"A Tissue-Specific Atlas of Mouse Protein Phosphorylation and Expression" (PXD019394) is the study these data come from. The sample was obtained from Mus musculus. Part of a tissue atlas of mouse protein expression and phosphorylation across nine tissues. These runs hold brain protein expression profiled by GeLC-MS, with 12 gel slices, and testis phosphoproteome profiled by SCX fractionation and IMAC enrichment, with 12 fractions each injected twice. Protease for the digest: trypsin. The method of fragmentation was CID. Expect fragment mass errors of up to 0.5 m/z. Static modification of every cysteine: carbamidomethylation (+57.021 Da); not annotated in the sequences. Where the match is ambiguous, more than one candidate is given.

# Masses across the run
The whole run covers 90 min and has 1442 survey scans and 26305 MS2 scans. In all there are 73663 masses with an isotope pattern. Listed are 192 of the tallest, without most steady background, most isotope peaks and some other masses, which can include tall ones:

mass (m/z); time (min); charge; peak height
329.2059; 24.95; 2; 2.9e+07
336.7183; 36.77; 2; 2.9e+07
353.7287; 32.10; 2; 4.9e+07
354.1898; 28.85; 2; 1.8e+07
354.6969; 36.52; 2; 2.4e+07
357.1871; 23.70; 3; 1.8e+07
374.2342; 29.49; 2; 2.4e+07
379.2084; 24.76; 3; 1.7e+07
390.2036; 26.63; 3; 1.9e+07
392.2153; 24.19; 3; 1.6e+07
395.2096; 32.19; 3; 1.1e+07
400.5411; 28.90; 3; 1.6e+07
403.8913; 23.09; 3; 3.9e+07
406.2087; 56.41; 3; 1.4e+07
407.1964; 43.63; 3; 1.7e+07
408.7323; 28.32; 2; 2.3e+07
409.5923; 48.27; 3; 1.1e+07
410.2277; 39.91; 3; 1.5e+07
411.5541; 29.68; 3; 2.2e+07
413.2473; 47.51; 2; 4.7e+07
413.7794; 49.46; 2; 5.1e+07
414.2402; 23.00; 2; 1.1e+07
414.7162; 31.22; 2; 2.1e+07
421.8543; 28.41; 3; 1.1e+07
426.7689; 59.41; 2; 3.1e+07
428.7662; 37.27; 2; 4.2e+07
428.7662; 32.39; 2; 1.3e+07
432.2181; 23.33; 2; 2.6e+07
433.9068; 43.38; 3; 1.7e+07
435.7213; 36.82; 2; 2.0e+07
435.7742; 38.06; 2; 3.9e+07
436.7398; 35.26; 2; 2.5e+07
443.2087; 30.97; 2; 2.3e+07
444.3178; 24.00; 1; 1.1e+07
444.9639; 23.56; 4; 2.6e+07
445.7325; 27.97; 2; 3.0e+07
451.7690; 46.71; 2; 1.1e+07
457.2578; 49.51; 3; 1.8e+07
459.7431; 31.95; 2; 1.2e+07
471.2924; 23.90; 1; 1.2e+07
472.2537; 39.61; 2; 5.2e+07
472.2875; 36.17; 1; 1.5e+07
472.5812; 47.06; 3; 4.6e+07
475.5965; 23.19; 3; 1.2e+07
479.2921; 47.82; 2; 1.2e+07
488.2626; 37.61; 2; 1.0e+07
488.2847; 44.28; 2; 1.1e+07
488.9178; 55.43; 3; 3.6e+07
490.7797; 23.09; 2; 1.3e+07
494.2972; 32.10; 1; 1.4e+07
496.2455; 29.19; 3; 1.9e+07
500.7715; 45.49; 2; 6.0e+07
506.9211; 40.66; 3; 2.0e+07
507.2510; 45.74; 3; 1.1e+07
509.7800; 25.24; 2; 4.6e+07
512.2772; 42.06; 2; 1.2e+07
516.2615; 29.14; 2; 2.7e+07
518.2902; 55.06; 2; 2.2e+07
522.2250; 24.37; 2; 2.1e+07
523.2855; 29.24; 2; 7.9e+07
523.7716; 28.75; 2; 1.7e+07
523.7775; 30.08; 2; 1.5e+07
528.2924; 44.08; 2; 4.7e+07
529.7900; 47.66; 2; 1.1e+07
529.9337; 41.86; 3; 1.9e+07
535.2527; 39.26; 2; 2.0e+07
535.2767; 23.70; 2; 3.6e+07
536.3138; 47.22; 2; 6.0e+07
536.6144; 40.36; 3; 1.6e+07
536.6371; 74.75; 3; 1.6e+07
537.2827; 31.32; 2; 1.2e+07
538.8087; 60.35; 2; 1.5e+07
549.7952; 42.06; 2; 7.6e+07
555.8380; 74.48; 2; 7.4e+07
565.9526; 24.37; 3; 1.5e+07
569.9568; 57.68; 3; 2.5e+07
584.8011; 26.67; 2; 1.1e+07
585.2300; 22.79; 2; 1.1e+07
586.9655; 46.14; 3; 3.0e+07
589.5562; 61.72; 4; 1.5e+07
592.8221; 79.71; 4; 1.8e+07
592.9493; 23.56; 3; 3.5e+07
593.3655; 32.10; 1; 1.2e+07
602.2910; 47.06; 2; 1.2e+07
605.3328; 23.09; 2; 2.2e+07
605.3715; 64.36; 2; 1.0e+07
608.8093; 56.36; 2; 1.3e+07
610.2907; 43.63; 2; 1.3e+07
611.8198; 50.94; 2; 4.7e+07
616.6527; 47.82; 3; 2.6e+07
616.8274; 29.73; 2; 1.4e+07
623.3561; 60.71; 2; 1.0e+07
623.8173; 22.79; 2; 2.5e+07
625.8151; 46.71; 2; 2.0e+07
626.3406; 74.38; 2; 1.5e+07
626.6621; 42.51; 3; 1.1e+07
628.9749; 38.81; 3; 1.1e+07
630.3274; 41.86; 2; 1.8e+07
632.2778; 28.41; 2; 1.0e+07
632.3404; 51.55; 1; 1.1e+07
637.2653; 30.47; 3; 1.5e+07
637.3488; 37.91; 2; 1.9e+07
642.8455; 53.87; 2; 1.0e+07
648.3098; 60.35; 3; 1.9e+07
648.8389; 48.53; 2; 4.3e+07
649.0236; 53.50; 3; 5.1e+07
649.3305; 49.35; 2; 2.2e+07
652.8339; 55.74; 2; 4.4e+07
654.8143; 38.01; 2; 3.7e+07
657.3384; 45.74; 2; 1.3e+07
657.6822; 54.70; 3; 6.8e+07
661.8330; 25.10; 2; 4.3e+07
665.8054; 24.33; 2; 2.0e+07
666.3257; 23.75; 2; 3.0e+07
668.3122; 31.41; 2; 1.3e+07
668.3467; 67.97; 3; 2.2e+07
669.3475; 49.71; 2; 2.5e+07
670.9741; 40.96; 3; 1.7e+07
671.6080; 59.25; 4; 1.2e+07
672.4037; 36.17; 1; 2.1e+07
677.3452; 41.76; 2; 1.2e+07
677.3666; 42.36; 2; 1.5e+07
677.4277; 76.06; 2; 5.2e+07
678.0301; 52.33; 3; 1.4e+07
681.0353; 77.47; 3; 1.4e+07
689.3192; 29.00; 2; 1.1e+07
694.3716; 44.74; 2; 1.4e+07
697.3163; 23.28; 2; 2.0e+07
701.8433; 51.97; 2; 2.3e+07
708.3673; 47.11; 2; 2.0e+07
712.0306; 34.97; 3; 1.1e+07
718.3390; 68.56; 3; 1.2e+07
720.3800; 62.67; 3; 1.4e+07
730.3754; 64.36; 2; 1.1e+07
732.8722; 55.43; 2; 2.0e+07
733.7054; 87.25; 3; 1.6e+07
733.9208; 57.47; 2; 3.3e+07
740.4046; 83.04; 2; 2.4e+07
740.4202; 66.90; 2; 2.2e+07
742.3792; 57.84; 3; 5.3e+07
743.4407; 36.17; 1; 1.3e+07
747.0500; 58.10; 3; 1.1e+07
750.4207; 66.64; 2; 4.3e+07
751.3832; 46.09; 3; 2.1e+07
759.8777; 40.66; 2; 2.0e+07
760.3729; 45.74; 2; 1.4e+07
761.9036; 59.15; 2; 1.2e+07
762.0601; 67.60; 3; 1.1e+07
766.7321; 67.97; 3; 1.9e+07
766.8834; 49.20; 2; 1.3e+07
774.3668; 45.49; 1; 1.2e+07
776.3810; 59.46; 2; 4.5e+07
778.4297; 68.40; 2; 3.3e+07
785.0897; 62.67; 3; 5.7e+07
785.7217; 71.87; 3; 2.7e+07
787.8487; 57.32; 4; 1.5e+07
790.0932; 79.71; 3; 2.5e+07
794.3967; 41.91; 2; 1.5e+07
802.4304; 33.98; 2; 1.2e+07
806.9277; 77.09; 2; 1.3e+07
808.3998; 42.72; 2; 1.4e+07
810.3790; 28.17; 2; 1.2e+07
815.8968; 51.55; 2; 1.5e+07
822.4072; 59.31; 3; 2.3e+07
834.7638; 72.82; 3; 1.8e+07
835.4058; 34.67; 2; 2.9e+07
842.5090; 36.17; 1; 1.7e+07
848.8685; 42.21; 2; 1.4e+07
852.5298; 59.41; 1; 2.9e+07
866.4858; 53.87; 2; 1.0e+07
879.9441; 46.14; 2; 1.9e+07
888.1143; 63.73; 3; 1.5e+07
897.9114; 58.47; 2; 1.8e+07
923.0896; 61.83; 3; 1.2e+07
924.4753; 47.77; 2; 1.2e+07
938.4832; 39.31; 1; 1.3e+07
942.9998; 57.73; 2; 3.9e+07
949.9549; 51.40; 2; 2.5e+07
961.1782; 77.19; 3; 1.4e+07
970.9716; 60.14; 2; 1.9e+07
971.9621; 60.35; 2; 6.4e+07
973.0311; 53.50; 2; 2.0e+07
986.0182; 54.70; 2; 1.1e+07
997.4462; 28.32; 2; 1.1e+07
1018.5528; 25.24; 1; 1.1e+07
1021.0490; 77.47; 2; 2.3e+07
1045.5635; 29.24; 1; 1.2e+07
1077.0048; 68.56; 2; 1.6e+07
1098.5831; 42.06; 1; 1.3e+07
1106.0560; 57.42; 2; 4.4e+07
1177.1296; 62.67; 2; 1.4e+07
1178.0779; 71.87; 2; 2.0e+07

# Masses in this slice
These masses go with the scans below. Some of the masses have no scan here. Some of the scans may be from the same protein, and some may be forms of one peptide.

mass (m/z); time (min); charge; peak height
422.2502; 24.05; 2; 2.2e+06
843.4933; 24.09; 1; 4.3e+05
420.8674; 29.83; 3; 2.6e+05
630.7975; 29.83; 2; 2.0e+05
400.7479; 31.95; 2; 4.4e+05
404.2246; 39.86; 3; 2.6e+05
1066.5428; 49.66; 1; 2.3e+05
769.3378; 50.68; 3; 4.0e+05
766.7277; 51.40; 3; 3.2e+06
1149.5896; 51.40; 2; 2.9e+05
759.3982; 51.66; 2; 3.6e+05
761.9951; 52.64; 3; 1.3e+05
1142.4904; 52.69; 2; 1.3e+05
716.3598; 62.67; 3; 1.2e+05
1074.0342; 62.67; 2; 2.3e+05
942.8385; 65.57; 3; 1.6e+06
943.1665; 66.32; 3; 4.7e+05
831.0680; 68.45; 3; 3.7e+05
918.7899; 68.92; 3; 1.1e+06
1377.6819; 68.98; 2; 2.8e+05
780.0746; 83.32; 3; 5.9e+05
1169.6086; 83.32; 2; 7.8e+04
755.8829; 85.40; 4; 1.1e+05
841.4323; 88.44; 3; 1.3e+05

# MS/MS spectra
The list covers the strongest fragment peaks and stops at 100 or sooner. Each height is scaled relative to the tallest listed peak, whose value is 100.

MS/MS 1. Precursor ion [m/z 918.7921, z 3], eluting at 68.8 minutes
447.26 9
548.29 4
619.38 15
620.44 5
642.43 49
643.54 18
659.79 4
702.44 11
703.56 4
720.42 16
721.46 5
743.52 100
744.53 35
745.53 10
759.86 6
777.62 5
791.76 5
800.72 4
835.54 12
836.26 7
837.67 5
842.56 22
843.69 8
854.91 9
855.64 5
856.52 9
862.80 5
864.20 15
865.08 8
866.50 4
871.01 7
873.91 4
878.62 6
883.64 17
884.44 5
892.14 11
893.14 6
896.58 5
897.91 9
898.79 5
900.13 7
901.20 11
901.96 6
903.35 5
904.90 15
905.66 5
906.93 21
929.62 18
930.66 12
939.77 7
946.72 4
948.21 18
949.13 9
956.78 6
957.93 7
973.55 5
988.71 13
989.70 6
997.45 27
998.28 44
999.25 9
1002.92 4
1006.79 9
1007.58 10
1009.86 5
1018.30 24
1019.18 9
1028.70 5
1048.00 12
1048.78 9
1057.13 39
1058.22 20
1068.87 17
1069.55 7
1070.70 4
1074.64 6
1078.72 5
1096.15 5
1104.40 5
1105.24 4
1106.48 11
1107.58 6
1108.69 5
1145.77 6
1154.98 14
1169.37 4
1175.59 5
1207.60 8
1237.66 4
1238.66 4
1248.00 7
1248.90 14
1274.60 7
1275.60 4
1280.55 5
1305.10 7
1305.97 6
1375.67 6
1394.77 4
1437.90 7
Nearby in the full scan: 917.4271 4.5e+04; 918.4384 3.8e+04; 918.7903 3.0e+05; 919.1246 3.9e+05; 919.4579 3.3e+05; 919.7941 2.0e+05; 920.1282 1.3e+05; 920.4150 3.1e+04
Peaks accounted for: y(6) (642.43), y(7) +T (743.52), y(8) +V (842.56), y(9) +S (929.62), y(10) +V (1028.70), y(18)++ (1018.30), y(19)++ +T (1068.87), y(21)++ +TA (1154.98), b(4) (447.26), b(5) +T (548.29), b(6) +A (619.38), b(7) +T (720.42), b(10) +PEQ (1074.64), b(11) +Y (1237.66), b(13) +SL (1437.90), b(15)++ +CE (864.20), b(18)++ +VSV (1006.79), b(19)++ +T (1057.13), b(7)-H2O (702.44), b(15)-H2O++ (854.91), b(17)-H2O++ (948.21), b(6) iso1 (620.44), y(6) iso1 (643.54), b(7)-H2O iso1 (703.56), b(7) iso1 (721.46), y(7) iso1 (744.53), y(8) iso1 (843.69), y(9) iso1 (930.66), b(11) iso1 (1238.66)
Peptide: EFAVTATPEQYSLCEVSVTPEGVIK [near certain]
Protein: Rap guanine nucleotide exchange factor 2 (Rapgef2, Q8CHG7)

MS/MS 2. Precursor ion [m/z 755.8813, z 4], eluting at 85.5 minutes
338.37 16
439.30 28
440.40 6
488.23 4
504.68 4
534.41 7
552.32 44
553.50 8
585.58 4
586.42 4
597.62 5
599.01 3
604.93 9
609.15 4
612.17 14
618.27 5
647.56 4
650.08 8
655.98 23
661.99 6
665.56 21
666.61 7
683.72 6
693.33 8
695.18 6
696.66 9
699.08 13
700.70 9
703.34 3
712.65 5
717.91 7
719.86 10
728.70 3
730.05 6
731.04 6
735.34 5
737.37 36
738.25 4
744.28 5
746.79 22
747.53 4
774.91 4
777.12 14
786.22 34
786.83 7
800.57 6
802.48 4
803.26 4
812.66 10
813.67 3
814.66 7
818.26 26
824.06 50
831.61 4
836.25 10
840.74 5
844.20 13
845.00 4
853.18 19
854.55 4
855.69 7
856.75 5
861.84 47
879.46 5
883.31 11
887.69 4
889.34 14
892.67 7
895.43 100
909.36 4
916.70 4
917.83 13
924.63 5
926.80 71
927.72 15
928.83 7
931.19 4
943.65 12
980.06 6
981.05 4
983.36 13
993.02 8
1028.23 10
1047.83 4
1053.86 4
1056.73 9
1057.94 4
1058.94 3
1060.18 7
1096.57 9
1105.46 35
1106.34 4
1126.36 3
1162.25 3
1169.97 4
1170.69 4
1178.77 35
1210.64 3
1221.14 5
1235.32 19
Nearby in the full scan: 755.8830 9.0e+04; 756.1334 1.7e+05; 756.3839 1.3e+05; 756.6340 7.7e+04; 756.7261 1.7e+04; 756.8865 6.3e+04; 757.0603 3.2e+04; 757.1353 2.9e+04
Peaks accounted for: y(2) +YR (338.37), y(3) +T (439.30), y(4) +L (552.32), y(5) +L (665.56), y(6) +F (812.66), y(8) +ED (1056.73), b(12)++ (696.66), b(15)++ +DPT (853.18), b(16)++ +F (926.80), b(17)++ +I (983.36), b(17)+++ (655.98), b(18)+++ +E (699.08), b(19)++ +D (1105.46), b(19)+++ (737.37), b(20)++ +F (1178.77), b(20)+++ (786.22), b(21)++ +L (1235.32), b(21)+++ (824.06), b(22)+++ +L (861.84), b(23)+++ +T (895.43), y(4)-H2O (534.41), b(15)-H2O++ (844.20), b(16)-H2O++ (917.83), y(3) iso1 (440.40), y(4) iso1 (553.50), y(5) iso1 (666.61), y(6) iso1 (813.67)
Peptide: LTM[+15.9949]HLVEEHSVVDPTFIEDFLLTYR [near certain]
Protein: Rap guanine nucleotide exchange factor 2 (Rapgef2, Q8CHG7)

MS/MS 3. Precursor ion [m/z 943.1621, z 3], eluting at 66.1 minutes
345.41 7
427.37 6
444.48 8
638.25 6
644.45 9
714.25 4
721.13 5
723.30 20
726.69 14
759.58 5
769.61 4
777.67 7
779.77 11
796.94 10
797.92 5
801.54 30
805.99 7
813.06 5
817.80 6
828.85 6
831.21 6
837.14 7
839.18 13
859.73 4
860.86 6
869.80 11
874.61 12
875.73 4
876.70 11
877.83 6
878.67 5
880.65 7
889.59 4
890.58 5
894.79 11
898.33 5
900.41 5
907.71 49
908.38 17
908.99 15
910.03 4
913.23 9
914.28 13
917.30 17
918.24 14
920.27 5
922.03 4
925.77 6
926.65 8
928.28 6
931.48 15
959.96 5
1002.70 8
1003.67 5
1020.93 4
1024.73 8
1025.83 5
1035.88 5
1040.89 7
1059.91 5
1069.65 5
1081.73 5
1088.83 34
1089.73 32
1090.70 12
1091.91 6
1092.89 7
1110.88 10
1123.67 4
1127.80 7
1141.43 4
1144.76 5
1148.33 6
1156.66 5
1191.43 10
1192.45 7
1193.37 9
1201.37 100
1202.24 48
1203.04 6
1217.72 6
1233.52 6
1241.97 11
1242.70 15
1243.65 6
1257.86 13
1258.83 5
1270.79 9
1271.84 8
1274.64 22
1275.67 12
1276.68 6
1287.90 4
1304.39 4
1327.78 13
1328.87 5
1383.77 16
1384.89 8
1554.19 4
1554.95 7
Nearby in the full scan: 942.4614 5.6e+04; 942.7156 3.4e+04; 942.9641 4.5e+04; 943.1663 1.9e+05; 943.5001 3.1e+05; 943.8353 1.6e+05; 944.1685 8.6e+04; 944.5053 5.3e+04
Peaks accounted for: y(3) +GLR (345.41), y(4) +V (444.48), y(6) +SI (644.45), y(7) +D (759.58), y(8) +D (874.61), y(9) +Q (1002.70), y(11) +QS (1217.72), y(12) +G (1274.64), y(14)++ +GI (723.30), y(15)++ +I (779.77), y(16)++ +D (837.14), y(17)++ +N[+0.9840] (894.79), y(19)++ +PY (1024.73), y(20)++ +K (1088.83), y(22)++ +PQ (1201.37), y(22)+++ (801.54), y(23)++ +L (1257.86), y(23)+++ (839.18), y(24)+++ +I (876.70), b(12) (1383.77), b(13)++ +G (721.13), b(14)++ +I (777.67), b(15)++ +G (805.99), b(15)-H2O++ (796.94), b(11) or b(24)++ (1270.79), y(8) iso1 (875.73), y(9) iso1 (1003.67), y(12) iso1 (1275.67), b(12) iso1 (1384.89)
Peptide: ISILPQKPYN[+0.9840]DIGIGQSQDDSIVGLR [very likely]
Protein: Rap guanine nucleotide exchange factor 2 (Rapgef2, Q8CHG7)

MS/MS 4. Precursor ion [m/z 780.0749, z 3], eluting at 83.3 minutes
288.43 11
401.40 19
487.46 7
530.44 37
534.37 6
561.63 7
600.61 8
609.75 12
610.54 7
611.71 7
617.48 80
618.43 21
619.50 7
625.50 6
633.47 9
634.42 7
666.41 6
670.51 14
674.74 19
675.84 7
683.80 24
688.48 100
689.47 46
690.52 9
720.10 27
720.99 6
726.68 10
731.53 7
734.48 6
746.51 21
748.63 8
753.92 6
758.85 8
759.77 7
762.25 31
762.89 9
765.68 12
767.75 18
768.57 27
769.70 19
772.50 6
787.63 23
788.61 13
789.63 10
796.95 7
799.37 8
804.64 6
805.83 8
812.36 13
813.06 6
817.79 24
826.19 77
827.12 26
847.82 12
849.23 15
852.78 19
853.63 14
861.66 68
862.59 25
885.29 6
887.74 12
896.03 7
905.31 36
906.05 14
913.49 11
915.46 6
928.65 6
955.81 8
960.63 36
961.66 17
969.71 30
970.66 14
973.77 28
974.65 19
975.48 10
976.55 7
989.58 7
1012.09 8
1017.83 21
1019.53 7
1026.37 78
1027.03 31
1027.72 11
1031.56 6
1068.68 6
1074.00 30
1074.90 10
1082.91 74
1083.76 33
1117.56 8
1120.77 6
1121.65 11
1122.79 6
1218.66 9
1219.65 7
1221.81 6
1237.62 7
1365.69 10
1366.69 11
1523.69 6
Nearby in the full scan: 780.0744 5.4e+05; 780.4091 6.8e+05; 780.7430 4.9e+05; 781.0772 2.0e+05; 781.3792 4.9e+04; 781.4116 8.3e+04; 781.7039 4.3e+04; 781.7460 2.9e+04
Peaks accounted for: y(2) +LR (288.43), y(3) +I (401.40), y(4) +E (530.44), y(5) +S (617.48), y(6) +A (688.48), y(7) +V (787.63), y(8) +W (973.77), y(8)++ (487.46), y(9) +F (1120.77), y(10) +T (1221.81), y(13)++ +NQE (796.95), b(4) (534.37), b(5) +V (633.47), b(6) +I (746.51), b(9) +NQE (1117.56), b(10) +T (1218.66), b(10)++ (609.75), b(11) +F (1365.69), b(11)++ (683.80), b(13)++ +WV (826.19), b(14)++ +A (861.66), b(15)++ +S (905.31), b(16)++ +E (969.71), b(17)++ +I (1026.37), b(18)++ +L (1082.91), y(6)-H2O (670.51), b(15)-H2O++ (896.03), b(16)-H2O++ or a(8) (960.63), y(5) iso1 (618.43), y(6) iso1 (689.47), y(7) iso1 (788.61), y(8) iso1 (974.65), b(10) iso1 (1219.65)
Peptide: KFEEVINQETFWVASEILR [near certain]
Protein: Rap guanine nucleotide exchange factor 2 (Rapgef2, Q8CHG7)

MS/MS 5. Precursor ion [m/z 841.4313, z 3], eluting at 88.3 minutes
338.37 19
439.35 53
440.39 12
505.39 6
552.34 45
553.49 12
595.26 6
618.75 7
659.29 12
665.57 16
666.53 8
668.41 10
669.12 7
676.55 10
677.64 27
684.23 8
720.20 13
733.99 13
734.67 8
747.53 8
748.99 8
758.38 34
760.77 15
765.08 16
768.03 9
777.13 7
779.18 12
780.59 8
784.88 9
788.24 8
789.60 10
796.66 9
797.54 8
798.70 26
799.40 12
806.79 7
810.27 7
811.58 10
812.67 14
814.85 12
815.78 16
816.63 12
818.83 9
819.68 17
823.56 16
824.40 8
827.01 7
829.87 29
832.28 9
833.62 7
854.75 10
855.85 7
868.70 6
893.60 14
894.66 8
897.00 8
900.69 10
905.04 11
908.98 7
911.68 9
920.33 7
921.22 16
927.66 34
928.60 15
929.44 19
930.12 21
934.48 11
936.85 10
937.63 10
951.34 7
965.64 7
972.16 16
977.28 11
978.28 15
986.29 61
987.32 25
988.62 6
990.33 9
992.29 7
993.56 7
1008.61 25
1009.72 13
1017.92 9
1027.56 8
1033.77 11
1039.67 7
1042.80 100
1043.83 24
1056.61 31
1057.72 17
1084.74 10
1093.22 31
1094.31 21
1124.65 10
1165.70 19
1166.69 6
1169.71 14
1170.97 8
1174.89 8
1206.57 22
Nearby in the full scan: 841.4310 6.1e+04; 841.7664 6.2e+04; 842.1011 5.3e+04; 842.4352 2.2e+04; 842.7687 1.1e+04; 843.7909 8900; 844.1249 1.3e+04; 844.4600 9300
Against scan 2, this peptide measures about 498.22 Da lighter. Recurring here: that scan's y(2), y(3), y(4), y(5), y(6) and y(8). Moved by the same mass, divided by the ion's charge: scan 2's b(16)++ to 677.64 (b(12)++ here), b(17)++ to 733.99 (b(13)++ here), b(21)++ to 986.29 (b(17)++ here).
Peaks accounted for: y(2) +YR (338.37), y(3) +T (439.35), y(4) +L (552.34), y(5) +L (665.57), y(6) +F (812.67), y(7) +D (927.66), y(8) +E (1056.61), y(9) +I (1169.71), y(10)++ +F (659.29), y(12)++ +PT (758.38), y(13)++ +D (815.78), b(8) (893.60), b(9) +D (1008.61), b(11) +PT (1206.57), b(12)++ +F (677.64), b(13)++ +I (733.99), b(14)++ +E (798.70), b(17)++ +DFL (986.29), b(18)++ +L (1042.80), b(19)++ +T (1093.22), b(20)++ +Y (1174.89), y(8)-NH3 (1039.67), y(3) iso1 (440.39), y(5) iso1 (666.53), b(8) iso1 (894.66), y(7) iso1 (928.60), b(9) iso1 (1009.72), y(8) iso1 (1057.72)
Peptide: LVEEHSVVDPTFIEDFLLTYR [near certain]
Protein: Rap guanine nucleotide exchange factor 2 (Rapgef2, Q8CHG7)

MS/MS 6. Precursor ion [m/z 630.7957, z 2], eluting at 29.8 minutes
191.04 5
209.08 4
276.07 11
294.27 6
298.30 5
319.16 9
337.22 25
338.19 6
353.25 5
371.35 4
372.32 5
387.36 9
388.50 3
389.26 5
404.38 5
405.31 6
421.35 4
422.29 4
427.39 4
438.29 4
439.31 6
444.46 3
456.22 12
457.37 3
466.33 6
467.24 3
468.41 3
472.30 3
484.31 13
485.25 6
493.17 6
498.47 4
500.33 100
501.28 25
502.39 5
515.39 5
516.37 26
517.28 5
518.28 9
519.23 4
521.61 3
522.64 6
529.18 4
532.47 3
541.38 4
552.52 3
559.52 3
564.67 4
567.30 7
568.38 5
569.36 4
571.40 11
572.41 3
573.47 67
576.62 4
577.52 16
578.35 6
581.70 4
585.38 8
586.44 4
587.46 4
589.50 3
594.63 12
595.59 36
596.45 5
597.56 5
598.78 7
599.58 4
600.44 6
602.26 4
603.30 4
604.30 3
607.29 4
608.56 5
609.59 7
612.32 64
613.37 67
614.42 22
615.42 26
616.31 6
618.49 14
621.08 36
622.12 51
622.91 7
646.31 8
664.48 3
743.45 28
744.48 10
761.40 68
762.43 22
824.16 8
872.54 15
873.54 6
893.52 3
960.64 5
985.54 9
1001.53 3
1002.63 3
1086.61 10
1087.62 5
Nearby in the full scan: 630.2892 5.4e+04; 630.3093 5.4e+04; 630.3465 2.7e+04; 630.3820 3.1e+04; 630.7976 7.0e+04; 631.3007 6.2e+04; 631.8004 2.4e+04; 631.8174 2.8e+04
Peaks accounted for: y(4) (500.33), y(5) +D (615.42), y(6) +K (743.45), y(7) +E (872.54), y(8) +L (985.54), y(9)++ +C (573.47), b(2) +DC (276.07), b(3) +L (389.26), b(4) +E (518.28), b(5) +K (646.31), b(6) +D (761.40), b(9) +PID (1086.61), y(8)-H2O++ (484.31), p-H2O++ (622.12), y(4) iso1 (501.28), b(4) iso1 (519.23), y(5) iso1 (616.31), y(6) iso1 (744.48), b(6) iso1 (762.43), y(7) iso1 (873.54), b(9) iso1 (1087.62)
Peptide: DCLEKDPIDR [near certain]
Protein: Rap guanine nucleotide exchange factor 2 (Rapgef2, Q8CHG7)

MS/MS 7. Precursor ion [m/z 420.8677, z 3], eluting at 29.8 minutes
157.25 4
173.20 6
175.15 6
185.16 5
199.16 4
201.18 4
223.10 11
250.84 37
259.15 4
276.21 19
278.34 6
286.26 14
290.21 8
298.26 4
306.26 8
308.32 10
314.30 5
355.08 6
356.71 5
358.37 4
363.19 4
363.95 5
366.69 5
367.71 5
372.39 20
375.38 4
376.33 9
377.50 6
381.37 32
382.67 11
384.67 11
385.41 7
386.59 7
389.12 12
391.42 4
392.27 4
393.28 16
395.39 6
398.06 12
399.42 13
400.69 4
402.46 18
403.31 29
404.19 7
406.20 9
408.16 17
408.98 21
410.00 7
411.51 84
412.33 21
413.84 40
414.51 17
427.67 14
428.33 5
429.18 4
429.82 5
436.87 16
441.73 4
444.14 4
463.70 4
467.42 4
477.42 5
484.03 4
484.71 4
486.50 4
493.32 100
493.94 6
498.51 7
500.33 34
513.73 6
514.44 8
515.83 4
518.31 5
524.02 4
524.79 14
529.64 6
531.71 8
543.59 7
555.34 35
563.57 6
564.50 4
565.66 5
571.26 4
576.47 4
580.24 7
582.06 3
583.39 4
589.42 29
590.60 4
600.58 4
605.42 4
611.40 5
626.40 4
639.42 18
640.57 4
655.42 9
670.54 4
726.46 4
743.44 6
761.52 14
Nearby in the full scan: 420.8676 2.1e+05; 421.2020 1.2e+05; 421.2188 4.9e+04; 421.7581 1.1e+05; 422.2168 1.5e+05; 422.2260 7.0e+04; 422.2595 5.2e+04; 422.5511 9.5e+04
Same neutral mass as scan 6, in a different charge state and at about the same time. The peaks in common include that scan's b(2), b(3), b(4), b(6) and y(4).
Peaks accounted for: y(1) +R (175.15), y(2) +D (290.21), y(3) +I (403.31), y(4) +P (500.33), y(4)++ (250.84), y(5)++ +D (308.32), y(7)++ +EK (436.87), y(8)++ +L (493.32), b(2) +DC (276.21), b(3) +L (389.12), b(4) +E (518.31), b(6) +KD (761.52), b(6)++ (381.37), y(6)++ or b(6)-H2O++ (372.39), y(3) iso1 (404.19)
Peptide: DCLEKDPIDR [near certain]
Protein: Rap guanine nucleotide exchange factor 2 (Rapgef2, Q8CHG7)

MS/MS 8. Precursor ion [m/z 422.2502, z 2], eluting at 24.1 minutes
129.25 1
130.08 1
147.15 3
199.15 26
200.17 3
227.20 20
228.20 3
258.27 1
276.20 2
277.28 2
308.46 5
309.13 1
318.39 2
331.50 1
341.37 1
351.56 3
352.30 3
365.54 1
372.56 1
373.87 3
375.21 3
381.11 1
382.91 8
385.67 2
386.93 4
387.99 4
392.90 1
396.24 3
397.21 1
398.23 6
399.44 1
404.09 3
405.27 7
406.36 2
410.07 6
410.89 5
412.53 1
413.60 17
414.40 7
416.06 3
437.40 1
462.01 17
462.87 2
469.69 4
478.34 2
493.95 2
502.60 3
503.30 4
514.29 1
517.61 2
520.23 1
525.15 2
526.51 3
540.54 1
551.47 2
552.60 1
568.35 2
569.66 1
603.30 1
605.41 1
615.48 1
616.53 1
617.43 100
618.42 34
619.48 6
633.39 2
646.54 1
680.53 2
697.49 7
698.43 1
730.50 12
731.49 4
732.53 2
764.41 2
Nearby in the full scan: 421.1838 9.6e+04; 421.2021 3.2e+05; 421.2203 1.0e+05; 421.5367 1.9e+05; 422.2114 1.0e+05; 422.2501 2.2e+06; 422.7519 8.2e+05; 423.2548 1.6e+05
Peaks accounted for: y(1) +K (147.15), y(2) +E (276.20), y(3) +V (375.21), y(4) +Q (503.30), y(5) +N (617.43), y(6) +L (730.50), b(2) +IL (227.20), b(6) (697.49), b(5)-NH3 (551.47), a(2) (199.15), p-H2O++ (413.60), b(5)-NH3 iso1 (552.60), y(5) iso1 (618.42), b(6) iso1 (698.43), y(6) iso1 (731.49)
Peptide: ILNQVEK [near certain]
Protein: Rap guanine nucleotide exchange factor 2 (Rapgef2, Q8CHG7)

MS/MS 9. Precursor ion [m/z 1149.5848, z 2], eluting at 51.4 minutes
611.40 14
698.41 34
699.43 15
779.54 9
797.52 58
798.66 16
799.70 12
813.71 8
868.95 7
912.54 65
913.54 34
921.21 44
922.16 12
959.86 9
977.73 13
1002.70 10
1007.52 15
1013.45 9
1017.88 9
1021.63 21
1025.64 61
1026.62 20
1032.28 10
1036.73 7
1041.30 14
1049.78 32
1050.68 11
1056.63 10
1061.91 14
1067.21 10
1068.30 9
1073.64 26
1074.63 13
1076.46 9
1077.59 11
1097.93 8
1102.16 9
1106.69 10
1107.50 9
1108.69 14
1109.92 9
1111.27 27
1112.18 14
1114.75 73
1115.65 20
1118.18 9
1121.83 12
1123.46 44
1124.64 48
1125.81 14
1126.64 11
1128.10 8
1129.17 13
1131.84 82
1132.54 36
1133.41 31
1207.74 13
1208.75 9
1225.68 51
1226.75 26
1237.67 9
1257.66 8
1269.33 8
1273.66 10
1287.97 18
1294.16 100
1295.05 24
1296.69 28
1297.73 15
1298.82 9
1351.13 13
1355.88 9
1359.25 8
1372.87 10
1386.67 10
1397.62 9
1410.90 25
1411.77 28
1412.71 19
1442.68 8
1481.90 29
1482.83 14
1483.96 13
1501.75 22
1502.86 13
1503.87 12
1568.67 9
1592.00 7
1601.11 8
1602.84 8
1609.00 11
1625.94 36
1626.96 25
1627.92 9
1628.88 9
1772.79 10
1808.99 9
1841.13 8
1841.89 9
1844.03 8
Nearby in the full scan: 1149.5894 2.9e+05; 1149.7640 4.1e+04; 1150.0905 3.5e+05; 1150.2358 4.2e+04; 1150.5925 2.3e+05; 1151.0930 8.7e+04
Peaks accounted for: y(7) (698.41), y(8) +V (797.52), y(9) +D (912.54), y(10) +L (1025.64), y(11) +V (1124.64), y(12) +T (1225.68), y(13) +A (1296.69), y(14) +N (1410.90), y(15) +A (1481.90), y(17) +GS (1625.94), y(17)++ (813.71), y(19) +SQ (1841.13), y(19)++ (921.21), y(20)++ +L (977.73), y(22)++ +GS (1049.78), b(11) (1002.70), b(12) +A (1073.64), b(14) +TV (1273.66), b(16) +LD (1501.75), y(8)-H2O (779.54), y(12)-H2O (1207.74), b(12)-NH3 (1056.63), y(7) iso1 (699.43), y(8) iso1 (798.66), y(9) iso1 (913.54), y(10) iso1 (1026.62), b(12) iso1 (1074.63), y(11) iso1 (1125.81), y(12) iso1 (1226.75), y(13) iso1 (1297.73), y(14) iso1 (1411.77), y(15) iso1 (1482.83), b(16) iso1 (1502.86), y(17) iso1 (1626.96)
Peptide: SLGSLSQGSANATVLDVAQTGGHK [near certain]
Protein: Rap guanine nucleotide exchange factor 2 (Rapgef2, Q8CHG7)

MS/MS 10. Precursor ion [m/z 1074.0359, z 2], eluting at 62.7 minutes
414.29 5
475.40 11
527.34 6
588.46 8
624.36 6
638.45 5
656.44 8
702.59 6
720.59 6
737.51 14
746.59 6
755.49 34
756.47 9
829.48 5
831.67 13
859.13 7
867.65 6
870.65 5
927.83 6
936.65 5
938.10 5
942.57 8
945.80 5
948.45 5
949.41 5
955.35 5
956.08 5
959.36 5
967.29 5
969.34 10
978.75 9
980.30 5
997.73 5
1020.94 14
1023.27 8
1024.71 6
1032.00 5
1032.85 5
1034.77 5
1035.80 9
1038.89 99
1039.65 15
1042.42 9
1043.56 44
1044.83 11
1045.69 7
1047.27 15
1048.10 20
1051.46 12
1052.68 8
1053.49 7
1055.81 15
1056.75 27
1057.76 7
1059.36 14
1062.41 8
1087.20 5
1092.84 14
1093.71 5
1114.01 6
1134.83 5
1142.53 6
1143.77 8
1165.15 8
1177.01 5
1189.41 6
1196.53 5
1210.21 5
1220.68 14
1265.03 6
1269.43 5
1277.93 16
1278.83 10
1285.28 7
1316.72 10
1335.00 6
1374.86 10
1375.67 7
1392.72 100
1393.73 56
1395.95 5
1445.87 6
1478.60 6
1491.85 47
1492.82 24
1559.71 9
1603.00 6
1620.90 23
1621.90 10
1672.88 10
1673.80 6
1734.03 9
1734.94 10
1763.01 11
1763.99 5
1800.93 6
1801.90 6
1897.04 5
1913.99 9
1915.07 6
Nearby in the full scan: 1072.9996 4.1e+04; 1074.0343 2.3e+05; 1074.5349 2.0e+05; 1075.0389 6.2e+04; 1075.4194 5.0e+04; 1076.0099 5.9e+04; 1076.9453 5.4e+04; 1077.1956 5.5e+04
Peaks accounted for: y(4) (475.40), y(5) +I (588.46), y(6) +N (702.59), y(7) +E (831.67), y(8) +F (978.75), y(9) +N (1092.84), y(10) +Q (1220.68), y(11) +G (1277.93), y(12) +N[+0.9840] (1392.72), y(13) +V (1491.85), y(13)++ (746.59), y(14) +E (1620.90), y(15) +L (1734.03), y(15)++ (867.65), b(4) (414.29), b(5) +L (527.34), b(6) +E (656.44), b(7) +V (755.49), b(8) +N[+0.9840] (870.65), b(10) +GQ (1055.81), b(12) +NF (1316.72), b(13) +E (1445.87), b(14) +N (1559.71), b(15) +I (1672.88), b(16) +Q (1800.93), b(17) +L (1913.99), y(12)-H2O (1374.86), y(14)-H2O (1603.00), b(6)-H2O (638.45), b(7)-H2O (737.51), b(17)-NH3 (1897.04), b(7) iso1 (756.47), y(9) iso1 (1093.71), y(11) iso1 (1278.83), y(12) iso1 (1393.73), y(13) iso1 (1492.82), y(14) iso1 (1621.90), b(15) iso1 (1673.80), y(15) iso1 (1734.94), b(16) iso1 (1801.90), b(17) iso1 (1915.07)
Peptide: GDQILEVN[+0.9840]GQNFENIQLSK [near certain]
Protein: Rap guanine nucleotide exchange factor 2 (Rapgef2, Q8CHG7)

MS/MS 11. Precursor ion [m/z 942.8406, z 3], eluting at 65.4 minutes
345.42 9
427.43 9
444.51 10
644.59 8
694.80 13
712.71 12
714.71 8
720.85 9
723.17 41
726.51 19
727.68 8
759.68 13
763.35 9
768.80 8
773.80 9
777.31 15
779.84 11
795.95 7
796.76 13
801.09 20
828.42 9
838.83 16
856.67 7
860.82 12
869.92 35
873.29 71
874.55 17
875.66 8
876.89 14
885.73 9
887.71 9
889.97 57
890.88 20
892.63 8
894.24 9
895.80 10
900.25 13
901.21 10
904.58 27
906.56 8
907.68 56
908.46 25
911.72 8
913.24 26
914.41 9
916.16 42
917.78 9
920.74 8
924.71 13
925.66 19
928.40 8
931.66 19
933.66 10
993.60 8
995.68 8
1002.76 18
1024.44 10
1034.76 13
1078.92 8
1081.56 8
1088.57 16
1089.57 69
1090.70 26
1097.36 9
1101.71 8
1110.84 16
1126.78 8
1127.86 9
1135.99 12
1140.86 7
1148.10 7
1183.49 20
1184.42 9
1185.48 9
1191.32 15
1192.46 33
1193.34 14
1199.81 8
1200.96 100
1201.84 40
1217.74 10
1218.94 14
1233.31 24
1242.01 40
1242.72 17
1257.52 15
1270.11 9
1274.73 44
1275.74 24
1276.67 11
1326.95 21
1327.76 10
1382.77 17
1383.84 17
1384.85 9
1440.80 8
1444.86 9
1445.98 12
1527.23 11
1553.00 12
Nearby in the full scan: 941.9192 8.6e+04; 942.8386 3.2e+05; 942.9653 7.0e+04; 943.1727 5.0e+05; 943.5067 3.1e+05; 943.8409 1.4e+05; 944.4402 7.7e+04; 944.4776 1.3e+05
Relative to scan 3, this peptide measures about 0.96 Da lighter. Recurring here: that scan's y(8), y(11), y(12), y(14)++, y(15)++, y(19)++, y(22)++ and y(22)+++.
Peaks accounted for: y(3) +GLR (345.42), y(6) +SIV (644.59), y(8) +DD (874.55), y(10) +SQ (1089.57), y(11) +Q (1217.74), y(12) +G (1274.73), y(13)++ +I (694.80), y(14) +G (1444.86), y(14)++ (723.17), y(15)++ +I (779.84), y(17)++ +ND (894.24), y(19)++ +PY (1024.44), y(22)++ +PQK (1200.96), y(22)+++ (801.09), b(4) (427.43), b(12) (1382.77), b(14) +GI (1553.00), b(14)++ (777.31), b(16)++ +GQ (869.92), b(17)++ +S (913.24), b(19)++ +QD (1034.76), b(22)++ +DSI (1192.46), b(23)++ +V (1242.01), b(24)++ +G (1270.11), b(25)++ +L (1326.95), y(23)++ or y(12)-NH3 (1257.52), y(8) iso1 (875.66), y(10) iso1 (1090.70), y(12) iso1 (1275.74), b(12) iso1 (1383.84)
Peptide: ISILPQKPYNDIGIGQSQDDSIVGLR [near certain]
Protein: Rap guanine nucleotide exchange factor 2 (Rapgef2, Q8CHG7)

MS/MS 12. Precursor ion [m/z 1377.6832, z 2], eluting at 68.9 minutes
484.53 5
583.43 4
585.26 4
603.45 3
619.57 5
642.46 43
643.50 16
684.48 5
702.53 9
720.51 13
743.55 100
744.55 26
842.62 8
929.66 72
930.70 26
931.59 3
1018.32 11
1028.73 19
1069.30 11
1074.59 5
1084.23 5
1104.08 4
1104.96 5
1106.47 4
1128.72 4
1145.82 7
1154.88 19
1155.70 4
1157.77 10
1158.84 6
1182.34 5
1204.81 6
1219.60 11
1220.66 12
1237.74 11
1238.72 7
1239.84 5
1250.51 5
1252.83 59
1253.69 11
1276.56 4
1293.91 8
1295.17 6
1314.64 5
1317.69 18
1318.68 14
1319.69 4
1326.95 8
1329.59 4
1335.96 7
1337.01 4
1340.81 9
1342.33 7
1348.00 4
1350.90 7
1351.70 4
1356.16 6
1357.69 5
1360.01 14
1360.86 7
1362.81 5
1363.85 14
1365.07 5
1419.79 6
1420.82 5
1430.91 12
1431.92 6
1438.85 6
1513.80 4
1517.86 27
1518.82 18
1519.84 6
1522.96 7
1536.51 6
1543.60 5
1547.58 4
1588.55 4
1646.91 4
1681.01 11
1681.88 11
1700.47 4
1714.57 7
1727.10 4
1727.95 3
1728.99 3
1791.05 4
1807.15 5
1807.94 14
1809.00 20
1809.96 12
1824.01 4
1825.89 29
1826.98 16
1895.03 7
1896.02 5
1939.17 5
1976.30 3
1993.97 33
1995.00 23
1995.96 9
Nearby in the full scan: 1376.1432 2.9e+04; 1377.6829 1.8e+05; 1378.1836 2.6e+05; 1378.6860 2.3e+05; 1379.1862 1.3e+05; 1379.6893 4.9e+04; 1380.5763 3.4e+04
The same neutral mass as scan 1, at another charge and at about the same time. Shared peaks include that scan's b(11), y(6), y(7), y(8), y(9), y(10), y(18)++ and y(21)++.
Peaks accounted for: y(6) (642.46), y(7) +T (743.55), y(8) +V (842.62), y(9) +S (929.66), y(10) +V (1028.73), y(11) +E (1157.77), y(12) +C (1317.69), y(13) +L (1430.91), y(14) +S (1517.86), y(15) +Y (1681.01), y(16) +Q (1809.00), y(18)++ +PE (1018.32), y(21)++ +TAT (1154.88), b(7) (720.51), b(10) +PEQ (1074.59), b(11) +Y (1237.74), b(16) (1825.89), y(16)-H2O (1791.05), b(7)-H2O (702.53), b(11)-H2O (1219.60), b(11)-NH3 (1220.66), b(13)-H2O (1419.79), b(16)-H2O (1807.94), b(17)-H2O (1895.03), b(18)-H2O (1993.97), y(6) iso1 (643.50), y(7) iso1 (744.55), y(9) iso1 (930.70), y(11) iso1 (1158.84), b(11) iso1 (1238.72), y(12) iso1 (1318.68), y(13) iso1 (1431.92), y(14) iso1 (1518.82), y(15) iso1 (1681.88), y(16) iso1 (1809.96), b(16) iso1 (1826.98)
Peptide: EFAVTATPEQYSLCEVSVTPEGVIK [near certain]
Protein: Rap guanine nucleotide exchange factor 2 (Rapgef2, Q8CHG7)

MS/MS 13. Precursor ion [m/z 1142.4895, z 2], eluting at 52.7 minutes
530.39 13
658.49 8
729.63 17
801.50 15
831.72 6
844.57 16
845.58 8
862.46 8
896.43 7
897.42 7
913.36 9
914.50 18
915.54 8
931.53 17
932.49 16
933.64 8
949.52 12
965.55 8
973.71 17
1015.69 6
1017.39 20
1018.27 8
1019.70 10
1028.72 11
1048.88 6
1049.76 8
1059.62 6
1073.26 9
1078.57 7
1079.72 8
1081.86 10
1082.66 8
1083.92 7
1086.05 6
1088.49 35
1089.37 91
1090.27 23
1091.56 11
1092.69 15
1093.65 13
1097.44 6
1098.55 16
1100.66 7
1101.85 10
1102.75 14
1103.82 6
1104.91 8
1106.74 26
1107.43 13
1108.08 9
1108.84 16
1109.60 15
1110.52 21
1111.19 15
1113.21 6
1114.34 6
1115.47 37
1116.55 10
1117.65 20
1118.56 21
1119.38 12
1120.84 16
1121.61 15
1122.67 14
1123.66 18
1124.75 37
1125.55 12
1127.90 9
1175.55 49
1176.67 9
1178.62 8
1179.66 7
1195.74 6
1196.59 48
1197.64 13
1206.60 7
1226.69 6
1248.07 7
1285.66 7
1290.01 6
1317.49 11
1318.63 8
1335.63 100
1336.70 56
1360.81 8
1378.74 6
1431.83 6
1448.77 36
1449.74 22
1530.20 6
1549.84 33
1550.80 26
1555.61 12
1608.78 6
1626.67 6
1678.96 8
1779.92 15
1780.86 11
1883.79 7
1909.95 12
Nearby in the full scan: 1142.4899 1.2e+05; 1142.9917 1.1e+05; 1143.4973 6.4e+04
Peaks accounted for: y(4) (530.39), y(5) +Q (658.49), y(6) +A (729.63), y(7) +D (844.57), y(8) +E (973.71), y(9) +D (1088.49), y(10) +S (1175.55), y(11) +C (1335.63), y(12) +L (1448.77), y(13) +T (1549.84), y(14) +E (1678.96), y(15) +T (1779.92), y(17)++ +M[+15.9949]E (1028.72), b(8) (949.52), b(10) +CS (1196.59), b(13) +DED (1555.61), b(14) +A (1626.67), b(16) +QE (1883.79), y(12)-NH3 (1431.83), b(8)-H2O (931.53), b(9)-H2O (1091.56), b(10)-H2O (1178.62), b(14)-H2O (1608.78), y(7) iso1 (845.58), y(10) iso1 (1176.67), b(10) iso1 (1197.64), y(11) iso1 (1336.70), y(12) iso1 (1449.74), y(13) iso1 (1550.80), y(15) iso1 (1780.86)
Peptide: NNM[+15.9949]ETETLCSDEDAQELLR [near certain]
Protein: Rap guanine nucleotide exchange factor 2 (Rapgef2, Q8CHG7)

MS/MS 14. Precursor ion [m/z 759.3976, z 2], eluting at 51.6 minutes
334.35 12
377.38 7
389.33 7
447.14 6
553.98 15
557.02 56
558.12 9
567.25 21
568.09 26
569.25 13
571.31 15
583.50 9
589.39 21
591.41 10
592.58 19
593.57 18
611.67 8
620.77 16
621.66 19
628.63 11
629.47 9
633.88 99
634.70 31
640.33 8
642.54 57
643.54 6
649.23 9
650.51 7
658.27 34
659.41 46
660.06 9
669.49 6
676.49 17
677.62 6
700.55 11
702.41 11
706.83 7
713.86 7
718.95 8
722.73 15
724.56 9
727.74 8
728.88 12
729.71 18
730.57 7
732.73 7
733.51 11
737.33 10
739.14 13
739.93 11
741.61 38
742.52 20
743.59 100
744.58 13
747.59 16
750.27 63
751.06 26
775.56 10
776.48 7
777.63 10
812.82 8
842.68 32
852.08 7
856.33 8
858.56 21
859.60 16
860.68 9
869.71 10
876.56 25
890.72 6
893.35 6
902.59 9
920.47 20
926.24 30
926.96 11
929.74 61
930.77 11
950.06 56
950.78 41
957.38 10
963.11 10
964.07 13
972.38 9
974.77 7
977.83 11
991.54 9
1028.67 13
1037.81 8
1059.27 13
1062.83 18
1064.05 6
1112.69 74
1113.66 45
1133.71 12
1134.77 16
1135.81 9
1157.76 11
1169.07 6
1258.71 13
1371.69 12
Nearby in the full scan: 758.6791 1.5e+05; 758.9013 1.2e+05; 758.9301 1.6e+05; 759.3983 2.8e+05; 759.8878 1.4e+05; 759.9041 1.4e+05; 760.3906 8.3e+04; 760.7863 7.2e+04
Relative to scan 12, the neutral mass is about 1236.57 Da lighter. Shared peaks include that scan's y(6), y(7), y(8), y(9), y(10) and y(11). Shifted by that mass: that scan's b(16) to 589.39 (b(5) here).
Peaks accounted for: y(6) (642.54), y(7) +T (743.59), y(8) +V (842.68), y(9) +S (929.74), y(10) +V (1028.67), y(11) +E (1157.76), y(12)++ +C (659.41), b(5) (589.39), b(6) +S (676.49), b(7) +V (775.56), b(8) +T (876.56), b(12) (1258.71), y(12)-H2O++ (650.51), b(5)-H2O (571.31), b(8)-H2O (858.56), p-H2O++ (750.27), y(6) iso1 (643.54), b(6) iso1 (677.62), y(7) iso1 (744.58), y(9) iso1 (930.77)
Peptide: SLCEVSVTPEGVIK [near certain]
Protein: Rap guanine nucleotide exchange factor 2 (Rapgef2, Q8CHG7)

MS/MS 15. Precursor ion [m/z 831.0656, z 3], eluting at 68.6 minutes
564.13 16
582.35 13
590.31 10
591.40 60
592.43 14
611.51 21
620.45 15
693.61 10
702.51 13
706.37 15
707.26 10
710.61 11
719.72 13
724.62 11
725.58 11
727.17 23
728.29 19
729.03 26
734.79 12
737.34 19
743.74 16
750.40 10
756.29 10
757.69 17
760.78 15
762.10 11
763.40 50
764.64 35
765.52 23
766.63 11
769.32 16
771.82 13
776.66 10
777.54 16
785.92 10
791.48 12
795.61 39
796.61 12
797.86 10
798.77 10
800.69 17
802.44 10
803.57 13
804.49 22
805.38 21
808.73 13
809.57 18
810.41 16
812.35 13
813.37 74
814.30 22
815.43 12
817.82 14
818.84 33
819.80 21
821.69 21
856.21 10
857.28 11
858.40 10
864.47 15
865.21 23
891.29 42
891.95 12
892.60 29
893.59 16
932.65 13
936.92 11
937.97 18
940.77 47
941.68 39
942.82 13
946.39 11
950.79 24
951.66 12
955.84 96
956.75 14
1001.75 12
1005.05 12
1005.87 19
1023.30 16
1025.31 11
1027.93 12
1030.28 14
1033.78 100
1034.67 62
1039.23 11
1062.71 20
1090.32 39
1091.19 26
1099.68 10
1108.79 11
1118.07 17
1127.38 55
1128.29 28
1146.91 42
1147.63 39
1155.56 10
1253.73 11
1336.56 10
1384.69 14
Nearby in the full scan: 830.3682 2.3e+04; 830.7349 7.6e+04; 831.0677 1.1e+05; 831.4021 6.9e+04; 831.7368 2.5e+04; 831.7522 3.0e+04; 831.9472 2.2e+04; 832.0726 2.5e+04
Peaks accounted for: y(5) (591.40), y(6) +D (706.37), y(7) +G (763.40), y(8) +E (892.60), y(13)++ (777.54), y(15)++ +NN (891.29), y(16)++ +V (940.77), y(17)++ +W (1033.78), y(18)++ +L (1090.32), y(19)++ +L (1146.91), b(5) (611.51), b(6) +V (710.61), b(12)++ (727.17), b(13)++ +F (800.69), b(14)++ +E (865.21), b(19)++ (1108.79), y(5) iso1 (592.43)
Peptide: VVLLWVNNHFN[+0.9840]DFEGDPAM[+15.9949]TR [toss-up]; or VVLLWVNN[+0.9840]HFNDFEGDPAM[+15.9949]TR [long shot]; or VVLLWVN[+0.9840]NHFNDFEGDPAM[+15.9949]TR [long shot]
The fragments leave the site open.
Protein: Rap guanine nucleotide exchange factor 2 (Rapgef2, Q8CHG7)

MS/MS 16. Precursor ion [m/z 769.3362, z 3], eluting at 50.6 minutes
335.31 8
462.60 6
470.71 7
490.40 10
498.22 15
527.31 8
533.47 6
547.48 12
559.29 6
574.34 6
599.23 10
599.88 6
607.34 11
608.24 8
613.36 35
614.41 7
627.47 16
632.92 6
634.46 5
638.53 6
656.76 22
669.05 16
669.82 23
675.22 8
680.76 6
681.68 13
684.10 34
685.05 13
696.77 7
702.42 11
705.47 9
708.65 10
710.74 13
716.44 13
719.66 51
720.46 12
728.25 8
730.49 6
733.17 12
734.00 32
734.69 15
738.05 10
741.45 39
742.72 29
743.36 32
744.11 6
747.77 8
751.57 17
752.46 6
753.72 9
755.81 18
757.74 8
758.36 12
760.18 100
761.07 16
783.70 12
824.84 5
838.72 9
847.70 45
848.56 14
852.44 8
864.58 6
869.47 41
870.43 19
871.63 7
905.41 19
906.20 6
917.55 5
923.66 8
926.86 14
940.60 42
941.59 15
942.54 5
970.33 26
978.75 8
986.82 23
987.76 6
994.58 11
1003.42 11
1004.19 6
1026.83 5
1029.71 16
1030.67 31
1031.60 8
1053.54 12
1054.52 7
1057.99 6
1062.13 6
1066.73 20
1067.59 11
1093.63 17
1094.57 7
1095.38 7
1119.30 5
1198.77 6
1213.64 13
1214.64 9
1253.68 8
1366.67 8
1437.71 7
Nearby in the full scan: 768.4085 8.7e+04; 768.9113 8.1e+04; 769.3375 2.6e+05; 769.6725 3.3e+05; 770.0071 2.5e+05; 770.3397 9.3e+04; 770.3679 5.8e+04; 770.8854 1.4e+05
Peaks accounted for: y(2) +CR (335.31), y(4) +DY (613.36), y(5) +Q (741.45), y(6) +Q (869.47), y(7) +A (940.60), y(8) +I (1053.54), y(9) +C (1213.64), y(9)++ (607.34), y(11)++ +FV (730.49), b(5) (559.29), b(8) +CQF (994.58), b(9) +V (1093.63), b(9)++ (547.48), b(10) +C (1253.68), b(10)++ (627.47), b(11) +I (1366.67), b(11)++ (684.10), b(12) +A (1437.71), b(12)++ (719.66), b(13)++ +Q (783.70), b(14)++ +Q (847.70), b(16)++ +DY (986.82), b(17)++ +C (1066.73), y(6)-NH3 (852.44), b(6)-NH3 (702.42), b(14)-H2O++ (838.72), y(3) or b(8)++ (498.22), y(4) iso1 (614.41), y(6) iso1 (870.43), y(7) iso1 (941.59), y(8) iso1 (1054.52), b(9) iso1 (1094.57), y(9) iso1 (1214.64)
Peptide: TKVDDCQFVCIAQQDYCR [near certain]
Protein: Rap guanine nucleotide exchange factor 2 (Rapgef2, Q8CHG7)

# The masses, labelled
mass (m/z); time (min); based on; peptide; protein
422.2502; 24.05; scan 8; ILNQVEK; Rapgef2
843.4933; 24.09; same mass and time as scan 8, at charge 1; ILNQVEK; Rapgef2
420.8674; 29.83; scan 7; DCLEKDPIDR; Rapgef2
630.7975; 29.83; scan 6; DCLEKDPIDR; Rapgef2
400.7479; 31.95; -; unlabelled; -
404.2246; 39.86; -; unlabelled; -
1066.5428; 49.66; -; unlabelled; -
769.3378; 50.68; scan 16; TKVDDCQFVCIAQQDYCR; Rapgef2
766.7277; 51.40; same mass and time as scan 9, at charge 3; SLGSLSQGSANATVLDVAQTGGHK; Rapgef2
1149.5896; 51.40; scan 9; SLGSLSQGSANATVLDVAQTGGHK; Rapgef2
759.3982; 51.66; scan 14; SLCEVSVTPEGVIK; Rapgef2
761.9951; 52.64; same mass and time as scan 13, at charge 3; NNM[+15.9949]ETETLCSDEDAQELLR; Rapgef2
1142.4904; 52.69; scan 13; NNM[+15.9949]ETETLCSDEDAQELLR; Rapgef2
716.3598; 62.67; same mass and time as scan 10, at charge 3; GDQILEVN[+0.9840]GQNFENIQLSK; Rapgef2
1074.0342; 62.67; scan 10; GDQILEVN[+0.9840]GQNFENIQLSK; Rapgef2
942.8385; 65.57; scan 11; ISILPQKPYNDIGIGQSQDDSIVGLR; Rapgef2
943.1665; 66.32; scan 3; ISILPQKPYN[+0.9840]DIGIGQSQDDSIVGLR; Rapgef2
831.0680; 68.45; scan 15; VVLLWVNNHFN[+0.9840]DFEGDPAM[+15.9949]TR (site uncertain); Rapgef2
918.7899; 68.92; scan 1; EFAVTATPEQYSLCEVSVTPEGVIK; Rapgef2
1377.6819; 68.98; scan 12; EFAVTATPEQYSLCEVSVTPEGVIK; Rapgef2
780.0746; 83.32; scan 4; KFEEVINQETFWVASEILR; Rapgef2
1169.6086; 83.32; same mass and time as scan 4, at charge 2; KFEEVINQETFWVASEILR; Rapgef2
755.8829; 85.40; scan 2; LTM[+15.9949]HLVEEHSVVDPTFIEDFLLTYR; Rapgef2
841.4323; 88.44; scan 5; LVEEHSVVDPTFIEDFLLTYR; Rapgef2

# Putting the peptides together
- Scans 1, 2, 3, 4, 5, 6, 7, 8, 9, 10, 11, 12, 13, 14, 15 and 16: 13 peptides of Rap guanine nucleotide exchange factor 2 (Rapgef2, Q8CHG7). These scans cover residues 109-118, 216-240, 279-303, 332-352, 430-448, 542-567, 640-664, 689-707, 759-777 and 930-953 of its 1496 residues.